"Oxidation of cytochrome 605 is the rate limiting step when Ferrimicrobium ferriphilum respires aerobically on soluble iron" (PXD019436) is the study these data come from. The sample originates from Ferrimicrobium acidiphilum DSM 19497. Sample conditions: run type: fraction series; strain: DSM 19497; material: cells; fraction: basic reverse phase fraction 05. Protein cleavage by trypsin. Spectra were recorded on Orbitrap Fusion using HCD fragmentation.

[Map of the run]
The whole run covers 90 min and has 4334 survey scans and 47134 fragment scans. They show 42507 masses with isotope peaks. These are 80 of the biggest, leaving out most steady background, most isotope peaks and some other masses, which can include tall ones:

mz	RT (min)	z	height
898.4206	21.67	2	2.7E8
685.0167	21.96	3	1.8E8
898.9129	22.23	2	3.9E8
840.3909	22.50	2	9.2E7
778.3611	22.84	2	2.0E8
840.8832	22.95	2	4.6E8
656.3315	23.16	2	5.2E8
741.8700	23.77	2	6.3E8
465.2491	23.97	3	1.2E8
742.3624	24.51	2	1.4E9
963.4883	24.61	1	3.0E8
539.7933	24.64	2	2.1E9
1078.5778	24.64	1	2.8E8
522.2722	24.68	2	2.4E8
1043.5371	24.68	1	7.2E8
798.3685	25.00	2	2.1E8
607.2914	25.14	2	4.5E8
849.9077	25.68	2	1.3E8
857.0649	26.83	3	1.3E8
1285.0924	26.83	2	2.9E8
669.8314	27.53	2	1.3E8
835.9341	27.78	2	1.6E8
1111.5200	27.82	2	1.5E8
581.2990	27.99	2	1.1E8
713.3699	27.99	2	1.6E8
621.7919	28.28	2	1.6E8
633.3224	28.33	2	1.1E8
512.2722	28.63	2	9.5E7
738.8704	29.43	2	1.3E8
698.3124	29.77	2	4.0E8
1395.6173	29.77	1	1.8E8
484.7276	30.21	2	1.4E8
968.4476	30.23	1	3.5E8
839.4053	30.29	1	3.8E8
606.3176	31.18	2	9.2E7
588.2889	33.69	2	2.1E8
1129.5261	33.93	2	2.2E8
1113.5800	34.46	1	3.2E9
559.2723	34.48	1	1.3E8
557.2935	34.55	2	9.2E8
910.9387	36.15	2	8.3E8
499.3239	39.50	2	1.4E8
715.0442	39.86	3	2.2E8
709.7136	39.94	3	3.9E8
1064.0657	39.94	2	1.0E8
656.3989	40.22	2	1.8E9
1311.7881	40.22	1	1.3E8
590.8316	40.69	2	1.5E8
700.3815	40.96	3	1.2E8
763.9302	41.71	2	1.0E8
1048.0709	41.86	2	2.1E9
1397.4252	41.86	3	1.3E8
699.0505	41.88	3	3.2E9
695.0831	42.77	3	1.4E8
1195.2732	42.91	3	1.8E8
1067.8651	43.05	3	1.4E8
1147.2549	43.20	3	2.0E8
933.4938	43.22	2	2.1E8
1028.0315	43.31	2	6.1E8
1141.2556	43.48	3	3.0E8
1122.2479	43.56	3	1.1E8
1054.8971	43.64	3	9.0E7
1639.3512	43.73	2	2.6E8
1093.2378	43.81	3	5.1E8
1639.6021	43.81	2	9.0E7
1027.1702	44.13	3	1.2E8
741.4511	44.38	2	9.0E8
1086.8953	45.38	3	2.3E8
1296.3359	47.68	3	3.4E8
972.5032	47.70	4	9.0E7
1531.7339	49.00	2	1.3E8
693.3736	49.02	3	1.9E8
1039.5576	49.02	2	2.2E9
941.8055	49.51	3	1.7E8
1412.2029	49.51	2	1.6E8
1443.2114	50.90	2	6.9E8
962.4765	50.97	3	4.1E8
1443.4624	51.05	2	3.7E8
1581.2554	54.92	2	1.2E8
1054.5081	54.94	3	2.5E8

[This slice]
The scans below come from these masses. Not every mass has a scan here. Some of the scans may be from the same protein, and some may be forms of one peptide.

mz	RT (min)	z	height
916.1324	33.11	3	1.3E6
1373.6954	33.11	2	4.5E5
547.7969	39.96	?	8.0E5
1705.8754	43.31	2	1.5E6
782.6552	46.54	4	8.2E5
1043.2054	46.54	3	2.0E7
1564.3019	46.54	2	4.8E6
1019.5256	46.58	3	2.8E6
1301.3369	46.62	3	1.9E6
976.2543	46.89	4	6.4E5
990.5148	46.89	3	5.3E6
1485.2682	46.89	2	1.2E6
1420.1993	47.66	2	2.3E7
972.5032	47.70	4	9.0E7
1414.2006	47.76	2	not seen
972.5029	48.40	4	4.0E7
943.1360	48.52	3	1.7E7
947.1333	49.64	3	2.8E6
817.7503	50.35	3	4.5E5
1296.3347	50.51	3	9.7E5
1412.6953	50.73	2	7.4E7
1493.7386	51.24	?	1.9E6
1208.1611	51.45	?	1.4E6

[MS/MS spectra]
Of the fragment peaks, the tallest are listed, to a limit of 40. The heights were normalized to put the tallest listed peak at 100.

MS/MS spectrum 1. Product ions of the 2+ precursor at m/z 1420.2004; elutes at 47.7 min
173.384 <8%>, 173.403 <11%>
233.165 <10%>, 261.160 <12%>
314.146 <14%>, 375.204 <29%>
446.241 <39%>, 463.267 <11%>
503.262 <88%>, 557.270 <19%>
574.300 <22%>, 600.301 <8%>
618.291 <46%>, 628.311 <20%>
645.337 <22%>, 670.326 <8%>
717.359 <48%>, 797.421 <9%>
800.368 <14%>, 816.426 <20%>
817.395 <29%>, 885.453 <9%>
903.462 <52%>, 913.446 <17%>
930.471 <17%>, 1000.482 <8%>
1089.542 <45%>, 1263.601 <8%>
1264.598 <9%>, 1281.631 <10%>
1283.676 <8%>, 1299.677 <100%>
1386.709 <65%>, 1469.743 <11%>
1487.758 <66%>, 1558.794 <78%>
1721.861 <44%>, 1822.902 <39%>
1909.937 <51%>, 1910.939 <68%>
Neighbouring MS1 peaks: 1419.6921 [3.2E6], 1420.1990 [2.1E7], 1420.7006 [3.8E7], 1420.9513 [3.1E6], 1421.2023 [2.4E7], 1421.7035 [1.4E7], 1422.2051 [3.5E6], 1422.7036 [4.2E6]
Fragment matches:
m/z 503.26: y4+
m/z 618.29: y5+
m/z 717.36: y6+
m/z 816.43: y7+
m/z 903.46: y8+
m/z 1089.54: y9+
m/z 1299.68: y11+
m/z 1386.71: y12+
m/z 1487.76: y13+
m/z 1558.79: y14+
m/z 1721.86: y15+
m/z 1822.90: y16+
m/z 1909.94: y17+
m/z 261.16: b2+
m/z 375.20: b3+
m/z 446.24: b4+
m/z 574.30: b5+
m/z 645.34: b6+
m/z 930.47: b9+
m/z 885.45: y8-H2O+
m/z 1469.74: y13-H2O+
m/z 557.27: b5-NH3+
m/z 628.31: b6-NH3+
m/z 913.45: b9-NH3+
m/z 1000.48: b10-NH3+
m/z 1263.60: b12-H2O+
m/z 1264.60: b12-NH3+
m/z 233.17: a2+
m/z 314.15: int(NAQ)
m/z 1910.94: y17+ 13C
Peptide candidates:
1) FLNAQAGDLSTYATSPIWSVVDGPW(ox)K - 65%
2) FLNAQAGDLSTYATSPIWSVVDGP(ox)WK - 10%
The site of the modification is ambiguous.
Protein: Periplasmic oligopeptide-binding protein (oppA, A0A0D8FXN5), if the peptide is right

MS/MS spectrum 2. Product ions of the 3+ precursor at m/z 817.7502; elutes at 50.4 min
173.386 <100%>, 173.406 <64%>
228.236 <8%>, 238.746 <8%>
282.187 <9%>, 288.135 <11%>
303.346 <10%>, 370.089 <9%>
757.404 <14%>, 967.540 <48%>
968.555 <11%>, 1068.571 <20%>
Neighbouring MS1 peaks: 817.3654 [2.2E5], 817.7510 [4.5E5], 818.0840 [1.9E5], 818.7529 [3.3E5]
Fragment matches:
m/z 757.40: y6+
m/z 967.54: y8+
m/z 1068.57: y9+
m/z 288.14: b2+
Peptide candidates:
1) TWFTYNELSQITPLPIAWDR - 60%
Protein: Periplasmic oligopeptide-binding protein (oppA, A0A0D8FXN5), if the peptide is right

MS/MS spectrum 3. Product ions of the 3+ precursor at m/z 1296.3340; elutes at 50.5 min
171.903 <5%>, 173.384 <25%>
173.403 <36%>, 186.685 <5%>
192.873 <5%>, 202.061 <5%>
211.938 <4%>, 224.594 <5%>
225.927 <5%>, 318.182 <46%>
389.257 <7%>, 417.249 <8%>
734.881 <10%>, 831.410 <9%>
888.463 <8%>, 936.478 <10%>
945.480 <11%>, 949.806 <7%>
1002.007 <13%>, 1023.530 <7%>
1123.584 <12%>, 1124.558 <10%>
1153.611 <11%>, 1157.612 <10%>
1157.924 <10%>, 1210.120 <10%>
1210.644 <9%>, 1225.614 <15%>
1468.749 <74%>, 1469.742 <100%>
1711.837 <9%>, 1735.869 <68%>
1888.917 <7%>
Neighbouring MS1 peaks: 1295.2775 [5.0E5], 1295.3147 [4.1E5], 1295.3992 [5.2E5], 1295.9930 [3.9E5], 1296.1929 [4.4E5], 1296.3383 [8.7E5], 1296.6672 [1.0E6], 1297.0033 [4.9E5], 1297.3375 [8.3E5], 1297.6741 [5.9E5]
Fragment matches:
m/z 936.48: y8+
m/z 1124.56: y10+
m/z 1225.61: y11+
m/z 1469.74: y13+
m/z 1711.84: y15+
m/z 1735.87: y32++
m/z 318.18: b3+
m/z 417.25: b4+
m/z 389.26: a4+
Peptide candidates:
1) AVFVPNASYSGPVKPSLSQFVELPFTSTSAEFN(deam)VLR - 45%
2) AVFVPNASYSGPVKPSLSQ(deam)FVELPFTSTSAEFNVLR - 5%
The site of the modification is ambiguous.
Protein: Periplasmic oligopeptide-binding protein (oppA, A0A0D8FXN5), if the peptide is right

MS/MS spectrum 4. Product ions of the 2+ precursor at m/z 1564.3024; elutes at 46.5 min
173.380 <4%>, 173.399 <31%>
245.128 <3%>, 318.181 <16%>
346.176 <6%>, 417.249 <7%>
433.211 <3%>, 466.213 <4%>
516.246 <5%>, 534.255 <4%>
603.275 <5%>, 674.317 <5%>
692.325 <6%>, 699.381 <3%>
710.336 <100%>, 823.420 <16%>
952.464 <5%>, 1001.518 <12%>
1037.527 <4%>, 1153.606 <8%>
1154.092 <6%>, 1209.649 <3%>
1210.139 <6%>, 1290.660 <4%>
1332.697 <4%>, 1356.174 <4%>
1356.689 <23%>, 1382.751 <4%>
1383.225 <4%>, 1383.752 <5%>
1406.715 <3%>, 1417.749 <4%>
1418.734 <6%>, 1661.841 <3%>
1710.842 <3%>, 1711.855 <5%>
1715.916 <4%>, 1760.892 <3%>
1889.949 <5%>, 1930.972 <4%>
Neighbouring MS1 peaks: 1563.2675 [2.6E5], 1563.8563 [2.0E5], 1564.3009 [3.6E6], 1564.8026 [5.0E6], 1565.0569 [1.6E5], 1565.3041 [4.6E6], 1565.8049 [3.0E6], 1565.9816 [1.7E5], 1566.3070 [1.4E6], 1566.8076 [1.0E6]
Fragment matches:
m/z 466.21: y5+
m/z 710.34: y7+
m/z 823.42: y8+
m/z 952.46: y9+
m/z 1710.84: y16+
m/z 1356.17: y26++
m/z 318.18: b3+
m/z 417.25: b4+
m/z 699.38: b7+
m/z 1417.75: b14+
m/z 1209.65: b23++
m/z 692.33: y7-H2O+
m/z 245.13: int(PF)
m/z 346.18: int(PFT)
m/z 433.21: int(PFTS)
m/z 534.26: int(PFTST)
m/z 1711.86: y16+ 13C
Peptide candidates:
1) AVFVPNASYSGPVKPSLSQFVELPFTSTSA - 90%
Protein: Periplasmic oligopeptide-binding protein (oppA, A0A0D8FXN5)

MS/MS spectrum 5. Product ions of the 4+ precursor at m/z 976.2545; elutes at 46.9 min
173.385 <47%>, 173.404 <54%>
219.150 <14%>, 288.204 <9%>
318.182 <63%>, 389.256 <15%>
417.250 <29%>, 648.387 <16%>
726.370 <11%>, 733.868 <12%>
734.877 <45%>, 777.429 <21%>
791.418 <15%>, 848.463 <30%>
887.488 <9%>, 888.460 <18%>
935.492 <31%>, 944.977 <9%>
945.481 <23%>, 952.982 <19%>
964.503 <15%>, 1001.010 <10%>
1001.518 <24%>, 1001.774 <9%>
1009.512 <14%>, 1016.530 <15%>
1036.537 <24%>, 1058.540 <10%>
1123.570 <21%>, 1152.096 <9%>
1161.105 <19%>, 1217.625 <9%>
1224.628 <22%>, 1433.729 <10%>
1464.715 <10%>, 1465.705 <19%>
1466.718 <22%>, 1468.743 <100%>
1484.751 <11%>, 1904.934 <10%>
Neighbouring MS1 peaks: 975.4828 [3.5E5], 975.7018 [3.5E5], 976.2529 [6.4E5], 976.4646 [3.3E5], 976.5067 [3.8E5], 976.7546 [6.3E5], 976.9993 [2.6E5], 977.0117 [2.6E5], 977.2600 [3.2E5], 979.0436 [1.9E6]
Fragment matches:
m/z 288.20: y2+
m/z 648.39: y5+
m/z 777.43: y6+
m/z 848.46: y7+
m/z 935.49: y8+
m/z 1036.54: y9+
m/z 1123.57: y10+
m/z 1224.63: y11+
m/z 1468.74: y13+
m/z 734.88: y13++
m/z 791.42: y14++
m/z 318.18: b3+
m/z 417.25: b4+
m/z 1433.73: b14+
m/z 1161.11: b22++
m/z 1217.63: b23++
m/z 726.37: y13-NH3++
m/z 964.50: b19-H2O++
m/z 1152.10: b22-H2O++
m/z 389.26: a4+
Peptide candidates:
1) AVFVP(ox)NASYSGPVKPSLSQFVELPFTSTSAEFNVLR - 15%
2) AVFVPNASYSGP(ox)VKPSLSQFVELPFTSTSAEFNVLR - 15%
3) AVFVPNASYSGPVKP(ox)SLSQFVELPFTSTSAEFNVLR - 10%
The site of the modification is ambiguous.
Protein: Periplasmic oligopeptide-binding protein (oppA, A0A0D8FXN5), if the peptide is right

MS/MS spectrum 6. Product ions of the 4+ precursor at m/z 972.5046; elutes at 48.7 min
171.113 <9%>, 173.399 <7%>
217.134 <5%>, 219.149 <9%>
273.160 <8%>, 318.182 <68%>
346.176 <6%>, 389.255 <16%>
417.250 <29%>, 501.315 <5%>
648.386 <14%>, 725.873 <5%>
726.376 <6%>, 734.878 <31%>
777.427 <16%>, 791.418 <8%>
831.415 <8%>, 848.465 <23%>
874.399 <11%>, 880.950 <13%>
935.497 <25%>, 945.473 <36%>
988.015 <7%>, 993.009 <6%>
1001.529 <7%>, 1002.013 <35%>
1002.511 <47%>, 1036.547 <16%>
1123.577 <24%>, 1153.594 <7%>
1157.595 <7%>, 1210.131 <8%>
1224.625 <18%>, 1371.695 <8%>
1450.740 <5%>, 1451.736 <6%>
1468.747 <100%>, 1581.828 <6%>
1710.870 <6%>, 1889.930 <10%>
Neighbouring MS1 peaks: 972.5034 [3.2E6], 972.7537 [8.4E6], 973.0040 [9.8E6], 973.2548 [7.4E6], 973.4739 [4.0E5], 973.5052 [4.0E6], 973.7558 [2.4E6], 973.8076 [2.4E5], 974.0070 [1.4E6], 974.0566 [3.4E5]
Fragment matches:
m/z 501.32: y4+
m/z 648.39: y5+
m/z 777.43: y6+
m/z 848.47: y7+
m/z 935.50: y8+
m/z 1036.55: y9+
m/z 1123.58: y10+
m/z 1224.63: y11+
m/z 1371.70: y12+
m/z 1468.75: y13+
m/z 734.88: y13++
m/z 1581.83: y14+
m/z 791.42: y14++
m/z 1710.87: y15+
m/z 1157.60: y32+++
m/z 171.11: b2+
m/z 318.18: b3+
m/z 417.25: b4+
m/z 1153.59: b22++
m/z 1210.13: b23++
m/z 1450.74: y13-H2O+
m/z 725.87: y13-H2O++
m/z 389.26: a4+
m/z 346.18: int(PFT)
m/z 726.38: y13-H2O++ 13C
m/z 1451.74: y13-H2O+ 13C
Peptide candidates:
1) AVFVPNASYSGPVKPSLSQ(deam)FVELPFTSTSAEFNVLR - 40%
2) AVFVPN(deam)ASYSGPVKPSLSQFVELPFTSTSAEFNVLR - 40%
The site of the modification is ambiguous.
Protein: Periplasmic oligopeptide-binding protein (oppA, A0A0D8FXN5), if the peptide is right

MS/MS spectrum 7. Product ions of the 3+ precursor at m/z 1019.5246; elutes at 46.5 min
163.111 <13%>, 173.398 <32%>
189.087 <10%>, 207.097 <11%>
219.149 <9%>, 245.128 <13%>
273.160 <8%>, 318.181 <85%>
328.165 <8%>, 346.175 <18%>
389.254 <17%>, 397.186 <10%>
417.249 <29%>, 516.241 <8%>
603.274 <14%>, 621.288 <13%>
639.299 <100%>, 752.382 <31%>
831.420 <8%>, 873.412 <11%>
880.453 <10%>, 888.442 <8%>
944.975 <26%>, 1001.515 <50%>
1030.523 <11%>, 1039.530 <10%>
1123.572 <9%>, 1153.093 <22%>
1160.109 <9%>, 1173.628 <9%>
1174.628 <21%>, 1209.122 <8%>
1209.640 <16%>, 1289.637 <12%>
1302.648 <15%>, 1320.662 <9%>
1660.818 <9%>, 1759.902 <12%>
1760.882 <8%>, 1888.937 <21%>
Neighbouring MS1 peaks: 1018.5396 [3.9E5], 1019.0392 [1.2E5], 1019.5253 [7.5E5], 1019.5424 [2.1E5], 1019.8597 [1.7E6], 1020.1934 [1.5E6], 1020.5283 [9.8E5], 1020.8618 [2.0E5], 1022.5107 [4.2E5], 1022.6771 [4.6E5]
Against scan 4, the neutral mass is about 71.04 Da lighter. The peaks in common include that scan's b3+, b4+ and b23++. Shifted by that mass, divided by the ion's charge: that scan's y7+ to 639.30 (y6+ here), y8+ to 752.38 (y7+ here), y26++ to 1320.66 (y25++ here).
Fragment matches:
m/z 207.10: y2+
m/z 639.30: y6+
m/z 752.38: y7+
m/z 1320.66: y25++
m/z 318.18: b3+
m/z 417.25: b4+
m/z 1289.64: b13+
m/z 1153.09: b22++
m/z 1209.64: b23++
m/z 189.09: y2-H2O+
m/z 621.29: y6-H2O+
m/z 1030.52: b20-NH3++
m/z 389.25: a4+
m/z 245.13: int(PF)
m/z 328.17: int(PFT-H2O)
m/z 346.18: int(PFT)
Peptide candidates:
1) AVFVPNASYSGPVKPSLSQFVELPFTSTS - 60%
Protein: Periplasmic oligopeptide-binding protein (oppA, A0A0D8FXN5), if the peptide is right

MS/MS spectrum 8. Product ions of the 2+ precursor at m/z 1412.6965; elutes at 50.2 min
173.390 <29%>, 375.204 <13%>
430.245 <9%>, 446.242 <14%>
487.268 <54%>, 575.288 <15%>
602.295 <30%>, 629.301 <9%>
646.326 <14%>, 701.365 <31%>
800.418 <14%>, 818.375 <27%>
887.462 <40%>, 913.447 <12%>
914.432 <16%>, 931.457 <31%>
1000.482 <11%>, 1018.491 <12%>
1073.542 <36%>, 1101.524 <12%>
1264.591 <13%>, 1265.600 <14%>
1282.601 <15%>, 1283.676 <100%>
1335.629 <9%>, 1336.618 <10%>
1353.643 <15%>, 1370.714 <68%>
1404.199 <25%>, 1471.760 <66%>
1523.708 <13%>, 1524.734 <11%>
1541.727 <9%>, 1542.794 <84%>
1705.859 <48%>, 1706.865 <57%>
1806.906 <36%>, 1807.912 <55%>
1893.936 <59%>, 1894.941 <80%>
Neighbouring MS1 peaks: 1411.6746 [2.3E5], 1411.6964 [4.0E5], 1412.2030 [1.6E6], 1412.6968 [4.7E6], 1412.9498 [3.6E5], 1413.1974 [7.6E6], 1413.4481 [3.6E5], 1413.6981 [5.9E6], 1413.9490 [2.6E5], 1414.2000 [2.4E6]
Fragment matches:
m/z 430.25: y3+
m/z 487.27: y4+
m/z 602.30: y5+
m/z 701.37: y6+
m/z 887.46: y8+
m/z 1073.54: y9+
m/z 1283.68: y11+
m/z 1370.71: y12+
m/z 1471.76: y13+
m/z 1542.79: y14+
m/z 1705.86: y15+
m/z 1806.91: y16+
m/z 1893.94: y17+
m/z 375.20: b3+
m/z 446.24: b4+
m/z 575.29: b5+
m/z 646.33: b6+
m/z 818.38: b8+
m/z 931.46: b9+
m/z 1018.49: b10+
m/z 1282.60: b12+
m/z 1353.64: b13+
m/z 1541.73: b15+
m/z 629.30: b6-NH3+
m/z 913.45: b9-H2O+
m/z 914.43: b9-NH3+
m/z 1000.48: b10-H2O+
m/z 1101.52: b11-H2O+
m/z 1264.59: b12-H2O+
m/z 1335.63: b13-H2O+
m/z 1336.62: b13-NH3+
m/z 1523.71: b15-H2O+
m/z 1404.20: precursor-NH3++
m/z 1265.60: b12-H2O+ 13C
m/z 1706.87: y15+ 13C
m/z 1807.91: y16+ 13C
m/z 1894.94: y17+ 13C
Peptide candidates:
1) FLNAQ(deam)AGDLSTYATSPIWSVVDGPWK - 98%
Protein: Periplasmic oligopeptide-binding protein (oppA, A0A0D8FXN5)

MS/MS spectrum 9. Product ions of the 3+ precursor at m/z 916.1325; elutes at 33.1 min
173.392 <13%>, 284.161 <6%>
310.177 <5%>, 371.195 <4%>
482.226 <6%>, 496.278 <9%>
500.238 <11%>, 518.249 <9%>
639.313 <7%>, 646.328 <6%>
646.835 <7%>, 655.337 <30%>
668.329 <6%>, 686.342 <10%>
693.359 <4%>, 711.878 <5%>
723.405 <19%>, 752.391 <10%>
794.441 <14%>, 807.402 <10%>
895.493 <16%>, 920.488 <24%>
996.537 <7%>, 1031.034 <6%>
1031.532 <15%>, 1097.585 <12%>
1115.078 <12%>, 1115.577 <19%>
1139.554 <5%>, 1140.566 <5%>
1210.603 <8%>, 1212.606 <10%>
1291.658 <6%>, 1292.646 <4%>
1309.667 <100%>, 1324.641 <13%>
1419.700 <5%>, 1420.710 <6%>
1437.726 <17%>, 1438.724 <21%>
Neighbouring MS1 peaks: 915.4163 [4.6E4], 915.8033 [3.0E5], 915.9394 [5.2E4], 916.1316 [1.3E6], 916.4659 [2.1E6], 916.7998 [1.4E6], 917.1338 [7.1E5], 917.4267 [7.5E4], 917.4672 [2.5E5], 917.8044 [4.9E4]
Fragment matches:
m/z 310.18: y2+
m/z 496.28: y4+
m/z 723.41: y7+
m/z 794.44: y8+
m/z 895.49: y9+
m/z 996.54: y10+
m/z 1097.59: y11+
m/z 1212.61: y12+
m/z 1309.67: y13+
m/z 655.34: y13++
m/z 711.88: y14++
m/z 1031.03: y21++
m/z 1115.08: y23++
m/z 518.25: b5+
m/z 686.34: b7+
m/z 1139.55: b12+
m/z 1210.60: b13+
m/z 1324.64: b14+
m/z 1437.73: b15+
m/z 1291.66: y13-H2O+
m/z 1292.65: y13-NH3+
m/z 646.33: y13-H2O++
m/z 284.16: b3-H2O+
m/z 371.20: b4-H2O+
m/z 500.24: b5-H2O+
m/z 668.33: b7-H2O+
m/z 1419.70: b15-H2O+
m/z 1420.71: b15-NH3+
m/z 646.84: y13-H2O++ 13C
m/z 1115.58: y23++ 13C
m/z 1140.57: b12+ 13C
m/z 1438.72: b15+ 13C
Peptide candidates:
1) TSLSQ(deam)PAPSPTAANLPDTTTAGAVSVYK - 99%
Protein: Periplasmic oligopeptide-binding protein (oppA, A0A0D8FXN5)

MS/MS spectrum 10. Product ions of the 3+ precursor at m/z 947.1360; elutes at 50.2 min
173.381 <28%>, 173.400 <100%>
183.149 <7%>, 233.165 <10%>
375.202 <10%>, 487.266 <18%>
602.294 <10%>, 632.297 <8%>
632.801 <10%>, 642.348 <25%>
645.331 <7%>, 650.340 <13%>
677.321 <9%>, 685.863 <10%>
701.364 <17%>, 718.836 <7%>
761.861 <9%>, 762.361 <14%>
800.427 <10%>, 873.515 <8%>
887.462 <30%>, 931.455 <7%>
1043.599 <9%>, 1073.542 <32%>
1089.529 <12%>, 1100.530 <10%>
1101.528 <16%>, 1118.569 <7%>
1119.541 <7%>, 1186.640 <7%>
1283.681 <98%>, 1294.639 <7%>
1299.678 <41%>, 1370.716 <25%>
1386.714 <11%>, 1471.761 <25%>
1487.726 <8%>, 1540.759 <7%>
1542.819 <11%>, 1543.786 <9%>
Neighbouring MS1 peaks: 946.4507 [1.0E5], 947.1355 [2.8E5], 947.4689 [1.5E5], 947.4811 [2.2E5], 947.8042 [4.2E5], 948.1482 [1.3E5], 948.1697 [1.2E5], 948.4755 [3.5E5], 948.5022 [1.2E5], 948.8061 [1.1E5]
Fragment matches: no ion series assigned
Peptide candidates: unassigned

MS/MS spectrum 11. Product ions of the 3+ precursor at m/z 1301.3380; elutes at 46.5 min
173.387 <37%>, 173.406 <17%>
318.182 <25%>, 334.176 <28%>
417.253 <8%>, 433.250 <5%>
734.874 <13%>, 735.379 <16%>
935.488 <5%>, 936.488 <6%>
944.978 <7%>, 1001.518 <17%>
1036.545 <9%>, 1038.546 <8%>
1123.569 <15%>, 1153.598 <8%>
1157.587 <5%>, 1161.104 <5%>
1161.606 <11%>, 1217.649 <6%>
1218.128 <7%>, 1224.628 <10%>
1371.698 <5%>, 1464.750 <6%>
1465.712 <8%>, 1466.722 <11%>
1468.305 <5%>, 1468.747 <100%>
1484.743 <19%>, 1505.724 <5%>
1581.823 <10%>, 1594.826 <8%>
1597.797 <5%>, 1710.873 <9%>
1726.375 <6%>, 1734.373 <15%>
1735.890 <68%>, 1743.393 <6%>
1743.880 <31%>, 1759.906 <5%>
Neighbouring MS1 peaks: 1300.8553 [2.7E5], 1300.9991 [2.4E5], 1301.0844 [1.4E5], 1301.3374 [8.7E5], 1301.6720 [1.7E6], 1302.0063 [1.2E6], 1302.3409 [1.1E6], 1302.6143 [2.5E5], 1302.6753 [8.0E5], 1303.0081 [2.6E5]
Fragment matches:
m/z 935.49: y8+
m/z 1036.55: y9+
m/z 1123.57: y10+
m/z 1224.63: y11+
m/z 1371.70: y12+
m/z 1468.75: y13+
m/z 734.87: y13++
m/z 1581.82: y14+
m/z 1710.87: y15+
m/z 1743.39: y32++
m/z 318.18: b3+
m/z 417.25: b4+
m/z 1161.10: b22++
m/z 1217.65: b23++
m/z 1734.37: y32-H2O++
m/z 1038.55: b20-NH3++
m/z 735.38: y13++ 13C
m/z 936.49: y8+ 13C
m/z 1161.61: b22++ 13C
Peptide candidates:
1) AVFVPNASYSGP(ox)VKPSLSQFVELPFTSTSAEFNVLR - 10%
2) AVFVPNASYSGPVKP(ox)SLSQFVELPFTSTSAEFNVLR - 10%
3) AVFVP(ox)NASYSGPVKPSLSQFVELPFTSTSAEFNVLR - 10%
The site of the modification is ambiguous.
Protein: Periplasmic oligopeptide-binding protein (oppA, A0A0D8FXN5), if the peptide is right

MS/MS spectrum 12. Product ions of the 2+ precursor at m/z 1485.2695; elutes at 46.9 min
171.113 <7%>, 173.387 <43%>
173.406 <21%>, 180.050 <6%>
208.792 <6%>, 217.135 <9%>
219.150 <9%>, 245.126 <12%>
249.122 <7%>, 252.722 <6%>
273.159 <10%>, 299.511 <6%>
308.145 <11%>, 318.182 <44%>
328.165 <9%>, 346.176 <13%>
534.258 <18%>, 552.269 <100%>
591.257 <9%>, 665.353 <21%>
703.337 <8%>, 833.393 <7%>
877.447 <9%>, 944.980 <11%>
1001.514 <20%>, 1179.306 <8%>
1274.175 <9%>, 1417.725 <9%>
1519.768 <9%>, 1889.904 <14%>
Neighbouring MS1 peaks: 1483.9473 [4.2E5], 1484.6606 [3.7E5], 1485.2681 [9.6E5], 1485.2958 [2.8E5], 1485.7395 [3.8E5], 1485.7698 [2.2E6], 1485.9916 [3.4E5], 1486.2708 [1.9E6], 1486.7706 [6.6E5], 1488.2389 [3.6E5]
Against scan 4, this peptide measures about 158.07 Da lighter. Shared peaks include that scan's b3+. Moved by the same mass: scan 4's y5+ to 308.15 (y3+ here), y7+ to 552.27 (y5+ here), y8+ to 665.35 (y6+ here).
Fragment matches:
m/z 308.15: y3+
m/z 552.27: y5+
m/z 665.35: y6+
m/z 171.11: b2+
m/z 318.18: b3+
m/z 534.26: y5-H2O+
m/z 249.12: int(FT)
m/z 328.17: int(PFT-H2O)
m/z 346.18: int(PFT)
Peptide candidates:
1) AVFVPNASYSGPVKPSLSQFVELPFTST - 60%
Protein: Periplasmic oligopeptide-binding protein (oppA, A0A0D8FXN5), if the peptide is right

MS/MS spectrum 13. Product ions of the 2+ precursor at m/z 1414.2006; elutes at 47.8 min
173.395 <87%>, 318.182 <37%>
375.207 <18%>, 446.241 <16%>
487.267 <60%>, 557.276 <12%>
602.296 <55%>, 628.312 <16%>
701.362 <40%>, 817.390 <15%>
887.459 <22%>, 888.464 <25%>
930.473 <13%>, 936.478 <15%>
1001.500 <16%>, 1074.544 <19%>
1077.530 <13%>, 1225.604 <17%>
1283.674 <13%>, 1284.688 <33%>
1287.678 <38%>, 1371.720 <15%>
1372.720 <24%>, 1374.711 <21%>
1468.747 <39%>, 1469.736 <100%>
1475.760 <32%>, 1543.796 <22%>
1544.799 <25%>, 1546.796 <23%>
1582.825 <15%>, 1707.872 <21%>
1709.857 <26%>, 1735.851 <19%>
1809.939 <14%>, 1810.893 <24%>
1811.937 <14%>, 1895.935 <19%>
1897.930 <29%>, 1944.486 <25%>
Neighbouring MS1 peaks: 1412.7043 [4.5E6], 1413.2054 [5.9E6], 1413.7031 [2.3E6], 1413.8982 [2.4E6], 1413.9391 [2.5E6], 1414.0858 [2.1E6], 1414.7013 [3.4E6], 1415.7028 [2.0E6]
Against scan 8, this peptide measures about 3.01 Da heavier. The peaks in common include scan 8's b3+, b4+, y4+, y5+, y6+ and y8+.
Fragment matches:
m/z 487.27: y4+
m/z 602.30: y5+
m/z 701.36: y6+
m/z 887.46: y8+
m/z 1077.53: y9+
m/z 1287.68: y11+
m/z 1374.71: y12+
m/z 1475.76: y13+
m/z 1546.80: y14+
m/z 1709.86: y15+
m/z 1810.89: y16+
m/z 1897.93: y17+
m/z 375.21: b3+
m/z 446.24: b4+
m/z 817.39: b8+
m/z 930.47: b9+
m/z 557.28: b5-NH3+
m/z 628.31: b6-NH3+
m/z 888.46: y8+ 13C
Peptide candidates:
1) FLNAQAGDLSTYATSPIW(kyn)SVVDGPWK - 90%
Protein: Periplasmic oligopeptide-binding protein (oppA, A0A0D8FXN5)

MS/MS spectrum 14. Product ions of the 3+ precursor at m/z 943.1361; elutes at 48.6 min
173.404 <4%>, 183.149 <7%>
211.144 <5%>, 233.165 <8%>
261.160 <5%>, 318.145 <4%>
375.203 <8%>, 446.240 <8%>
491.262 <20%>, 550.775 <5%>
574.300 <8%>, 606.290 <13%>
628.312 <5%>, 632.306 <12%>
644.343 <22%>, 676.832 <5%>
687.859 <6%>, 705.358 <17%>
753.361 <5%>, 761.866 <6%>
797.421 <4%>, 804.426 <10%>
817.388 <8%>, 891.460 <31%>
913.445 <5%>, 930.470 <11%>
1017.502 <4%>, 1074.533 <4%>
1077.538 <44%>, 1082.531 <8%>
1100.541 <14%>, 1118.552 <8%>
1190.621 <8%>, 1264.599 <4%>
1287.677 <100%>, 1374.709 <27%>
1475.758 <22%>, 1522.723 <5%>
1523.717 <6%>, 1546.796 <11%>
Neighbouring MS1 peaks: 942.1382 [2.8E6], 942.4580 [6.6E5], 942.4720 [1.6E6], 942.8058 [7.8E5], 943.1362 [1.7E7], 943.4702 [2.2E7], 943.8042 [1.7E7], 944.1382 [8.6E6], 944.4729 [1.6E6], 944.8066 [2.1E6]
Same neutral mass as scan 13, at another charge. A modification may sit on another residue here, which would move the fragments between the two sites. Shared peaks include that scan's b4+, b8+, b9+, y9+, y11+, y12+, y13+ and y14+.
Fragment matches:
m/z 491.26: y4+
m/z 606.29: y5+
m/z 705.36: y6+
m/z 804.43: y7+
m/z 891.46: y8+
m/z 1077.54: y9+
m/z 1190.62: y10+
m/z 1287.68: y11+
m/z 644.34: y11++
m/z 1374.71: y12+
m/z 687.86: y12++
m/z 1475.76: y13+
m/z 1546.80: y14+
m/z 261.16: b2+
m/z 375.20: b3+
m/z 446.24: b4+
m/z 574.30: b5+
m/z 817.39: b8+
m/z 930.47: b9+
m/z 1017.50: b10+
m/z 1118.55: b11+
m/z 628.31: b6-NH3+
m/z 913.45: b9-NH3+
m/z 1100.54: b11-H2O+
m/z 1264.60: b12-NH3+
m/z 1522.72: b15-H2O+
m/z 1523.72: b15-NH3+
m/z 233.17: a2+
m/z 183.15: int(PI-CO)
m/z 211.14: int(PI)
Peptide candidates:
1) FLNAQAGDLSTYATSPIWSVVDGPW(kyn)K - 85%
Protein: Periplasmic oligopeptide-binding protein (oppA, A0A0D8FXN5)

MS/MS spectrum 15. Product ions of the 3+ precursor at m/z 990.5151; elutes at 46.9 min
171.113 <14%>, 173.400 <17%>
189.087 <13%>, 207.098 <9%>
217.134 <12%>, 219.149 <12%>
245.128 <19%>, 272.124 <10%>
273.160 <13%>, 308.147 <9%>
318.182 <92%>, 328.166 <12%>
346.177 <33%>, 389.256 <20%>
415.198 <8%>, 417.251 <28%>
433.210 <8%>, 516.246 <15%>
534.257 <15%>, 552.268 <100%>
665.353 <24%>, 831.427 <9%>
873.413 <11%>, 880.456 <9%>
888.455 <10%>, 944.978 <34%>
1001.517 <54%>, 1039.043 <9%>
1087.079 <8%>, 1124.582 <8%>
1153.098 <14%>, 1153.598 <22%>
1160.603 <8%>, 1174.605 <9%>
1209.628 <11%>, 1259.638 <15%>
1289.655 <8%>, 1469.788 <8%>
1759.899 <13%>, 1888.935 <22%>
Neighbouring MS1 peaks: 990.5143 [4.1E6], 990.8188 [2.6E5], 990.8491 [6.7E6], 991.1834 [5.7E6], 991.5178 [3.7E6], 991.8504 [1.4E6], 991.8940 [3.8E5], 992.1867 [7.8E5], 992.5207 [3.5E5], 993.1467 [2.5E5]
Relative to scan 4, the neutral mass is about 158.07 Da lighter. The peaks in common include that scan's b3+ and b4+. Shifted by that mass: scan 4's y5+ to 308.15 (y3+ here), y7+ to 552.27 (y5+ here), y8+ to 665.35 (y6+ here).
Fragment matches:
m/z 207.10: y2+
m/z 308.15: y3+
m/z 552.27: y5+
m/z 665.35: y6+
m/z 171.11: b2+
m/z 318.18: b3+
m/z 417.25: b4+
m/z 1289.66: b13+
m/z 1039.04: b20++
m/z 1153.10: b22++
m/z 189.09: y2-H2O+
m/z 534.26: y5-H2O+
m/z 389.26: a4+
m/z 217.13: int(PF-CO)
m/z 245.13: int(PF)
m/z 328.17: int(PFT-H2O)
m/z 346.18: int(PFT)
m/z 433.21: int(PFTS)
m/z 1153.60: b22++ 13C
Peptide candidates:
1) AVFVPNASYSGPVKPSLSQFVELPFTST - 90%
Protein: Periplasmic oligopeptide-binding protein (oppA, A0A0D8FXN5)

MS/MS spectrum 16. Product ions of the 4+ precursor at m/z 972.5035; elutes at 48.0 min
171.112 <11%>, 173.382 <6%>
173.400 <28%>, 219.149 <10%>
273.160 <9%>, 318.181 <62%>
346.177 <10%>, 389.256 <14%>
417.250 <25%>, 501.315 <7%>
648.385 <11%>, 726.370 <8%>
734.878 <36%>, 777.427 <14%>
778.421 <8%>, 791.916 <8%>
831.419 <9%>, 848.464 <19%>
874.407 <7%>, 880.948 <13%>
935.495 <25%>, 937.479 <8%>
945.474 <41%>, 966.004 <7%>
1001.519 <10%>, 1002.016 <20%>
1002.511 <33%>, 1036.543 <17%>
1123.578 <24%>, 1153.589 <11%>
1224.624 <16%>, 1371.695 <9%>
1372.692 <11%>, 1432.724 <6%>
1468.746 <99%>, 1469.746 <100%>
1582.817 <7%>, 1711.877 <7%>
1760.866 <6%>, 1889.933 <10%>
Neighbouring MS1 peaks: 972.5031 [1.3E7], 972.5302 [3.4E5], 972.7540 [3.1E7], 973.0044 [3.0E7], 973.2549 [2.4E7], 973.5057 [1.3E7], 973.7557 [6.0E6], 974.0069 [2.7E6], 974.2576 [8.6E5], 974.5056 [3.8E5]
Fragment matches:
m/z 501.32: y4+
m/z 648.39: y5+
m/z 777.43: y6+
m/z 848.46: y7+
m/z 935.50: y8+
m/z 1036.54: y9+
m/z 1123.58: y10+
m/z 1224.62: y11+
m/z 1371.70: y12+
m/z 1468.75: y13+
m/z 734.88: y13++
m/z 171.11: b2+
m/z 318.18: b3+
m/z 417.25: b4+
m/z 966.00: b19++
m/z 1153.59: b22++
m/z 726.37: y13-NH3++
m/z 389.26: a4+
m/z 346.18: int(PFT)
m/z 1372.69: y12+ 13C
m/z 1469.75: y13+ 13C
Peptide candidates:
1) AVFVPNASYSGPVKPSLSQ(deam)FVELPFTSTSAEFNVLR - 45%
2) AVFVPN(deam)ASYSGPVKPSLSQFVELPFTSTSAEFNVLR - 30%
The site of the modification is ambiguous.
Protein: Periplasmic oligopeptide-binding protein (oppA, A0A0D8FXN5), if the peptide is right

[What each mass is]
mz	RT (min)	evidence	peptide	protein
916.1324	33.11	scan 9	TSLSQ(deam)PAPSPTAANLPDTTTAGAVSVYK	oppA
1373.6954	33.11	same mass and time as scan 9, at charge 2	TSLSQ(deam)PAPSPTAANLPDTTTAGAVSVYK	oppA
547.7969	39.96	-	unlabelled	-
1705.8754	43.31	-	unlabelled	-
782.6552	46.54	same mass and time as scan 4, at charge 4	AVFVPNASYSGPVKPSLSQFVELPFTSTSA	oppA
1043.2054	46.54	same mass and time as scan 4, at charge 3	AVFVPNASYSGPVKPSLSQFVELPFTSTSA	oppA
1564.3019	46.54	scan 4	AVFVPNASYSGPVKPSLSQFVELPFTSTSA	oppA
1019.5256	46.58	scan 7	AVFVPNASYSGPVKPSLSQFVELPFTSTS (uncertain)	oppA, if the peptide is right
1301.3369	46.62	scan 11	AVFVPNASYSGP(ox)VKPSLSQFVELPFTSTSAEFNVLR (only a guess)	oppA, if the peptide is right
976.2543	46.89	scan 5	AVFVP(ox)NASYSGPVKPSLSQFVELPFTSTSAEFNVLR (only a guess)	oppA, if the peptide is right
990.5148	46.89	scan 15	AVFVPNASYSGPVKPSLSQFVELPFTST	oppA
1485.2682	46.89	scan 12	AVFVPNASYSGPVKPSLSQFVELPFTST (uncertain)	oppA, if the peptide is right
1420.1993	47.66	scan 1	FLNAQAGDLSTYATSPIWSVVDGPW(ox)K (uncertain)	oppA, if the peptide is right
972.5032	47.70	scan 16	AVFVPNASYSGPVKPSLSQ(deam)FVELPFTSTSAEFNVLR (only a guess)	oppA, if the peptide is right
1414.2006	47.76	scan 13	FLNAQAGDLSTYATSPIW(kyn)SVVDGPWK	oppA
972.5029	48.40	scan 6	AVFVPNASYSGPVKPSLSQ(deam)FVELPFTSTSAEFNVLR (only a guess)	oppA, if the peptide is right
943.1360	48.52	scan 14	FLNAQAGDLSTYATSPIWSVVDGPW(kyn)K	oppA
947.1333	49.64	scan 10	unlabelled	-
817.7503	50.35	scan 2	TWFTYNELSQITPLPIAWDR (uncertain)	oppA, if the peptide is right
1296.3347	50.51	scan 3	AVFVPNASYSGPVKPSLSQFVELPFTSTSAEFN(deam)VLR (only a guess)	oppA, if the peptide is right
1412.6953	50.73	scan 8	FLNAQ(deam)AGDLSTYATSPIWSVVDGPWK	oppA
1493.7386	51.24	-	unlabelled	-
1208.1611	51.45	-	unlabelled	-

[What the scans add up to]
- Scans 4, 8, 9, 13, 14 and 15: 4 peptides of Periplasmic oligopeptide-binding protein (oppA, A0A0D8FXN5). These scans cover residues 215-268 and 278-307 of its 626 residues. Scans 1, 2, 3, 5, 6, 7, 11, 12 and 16 may belong here too.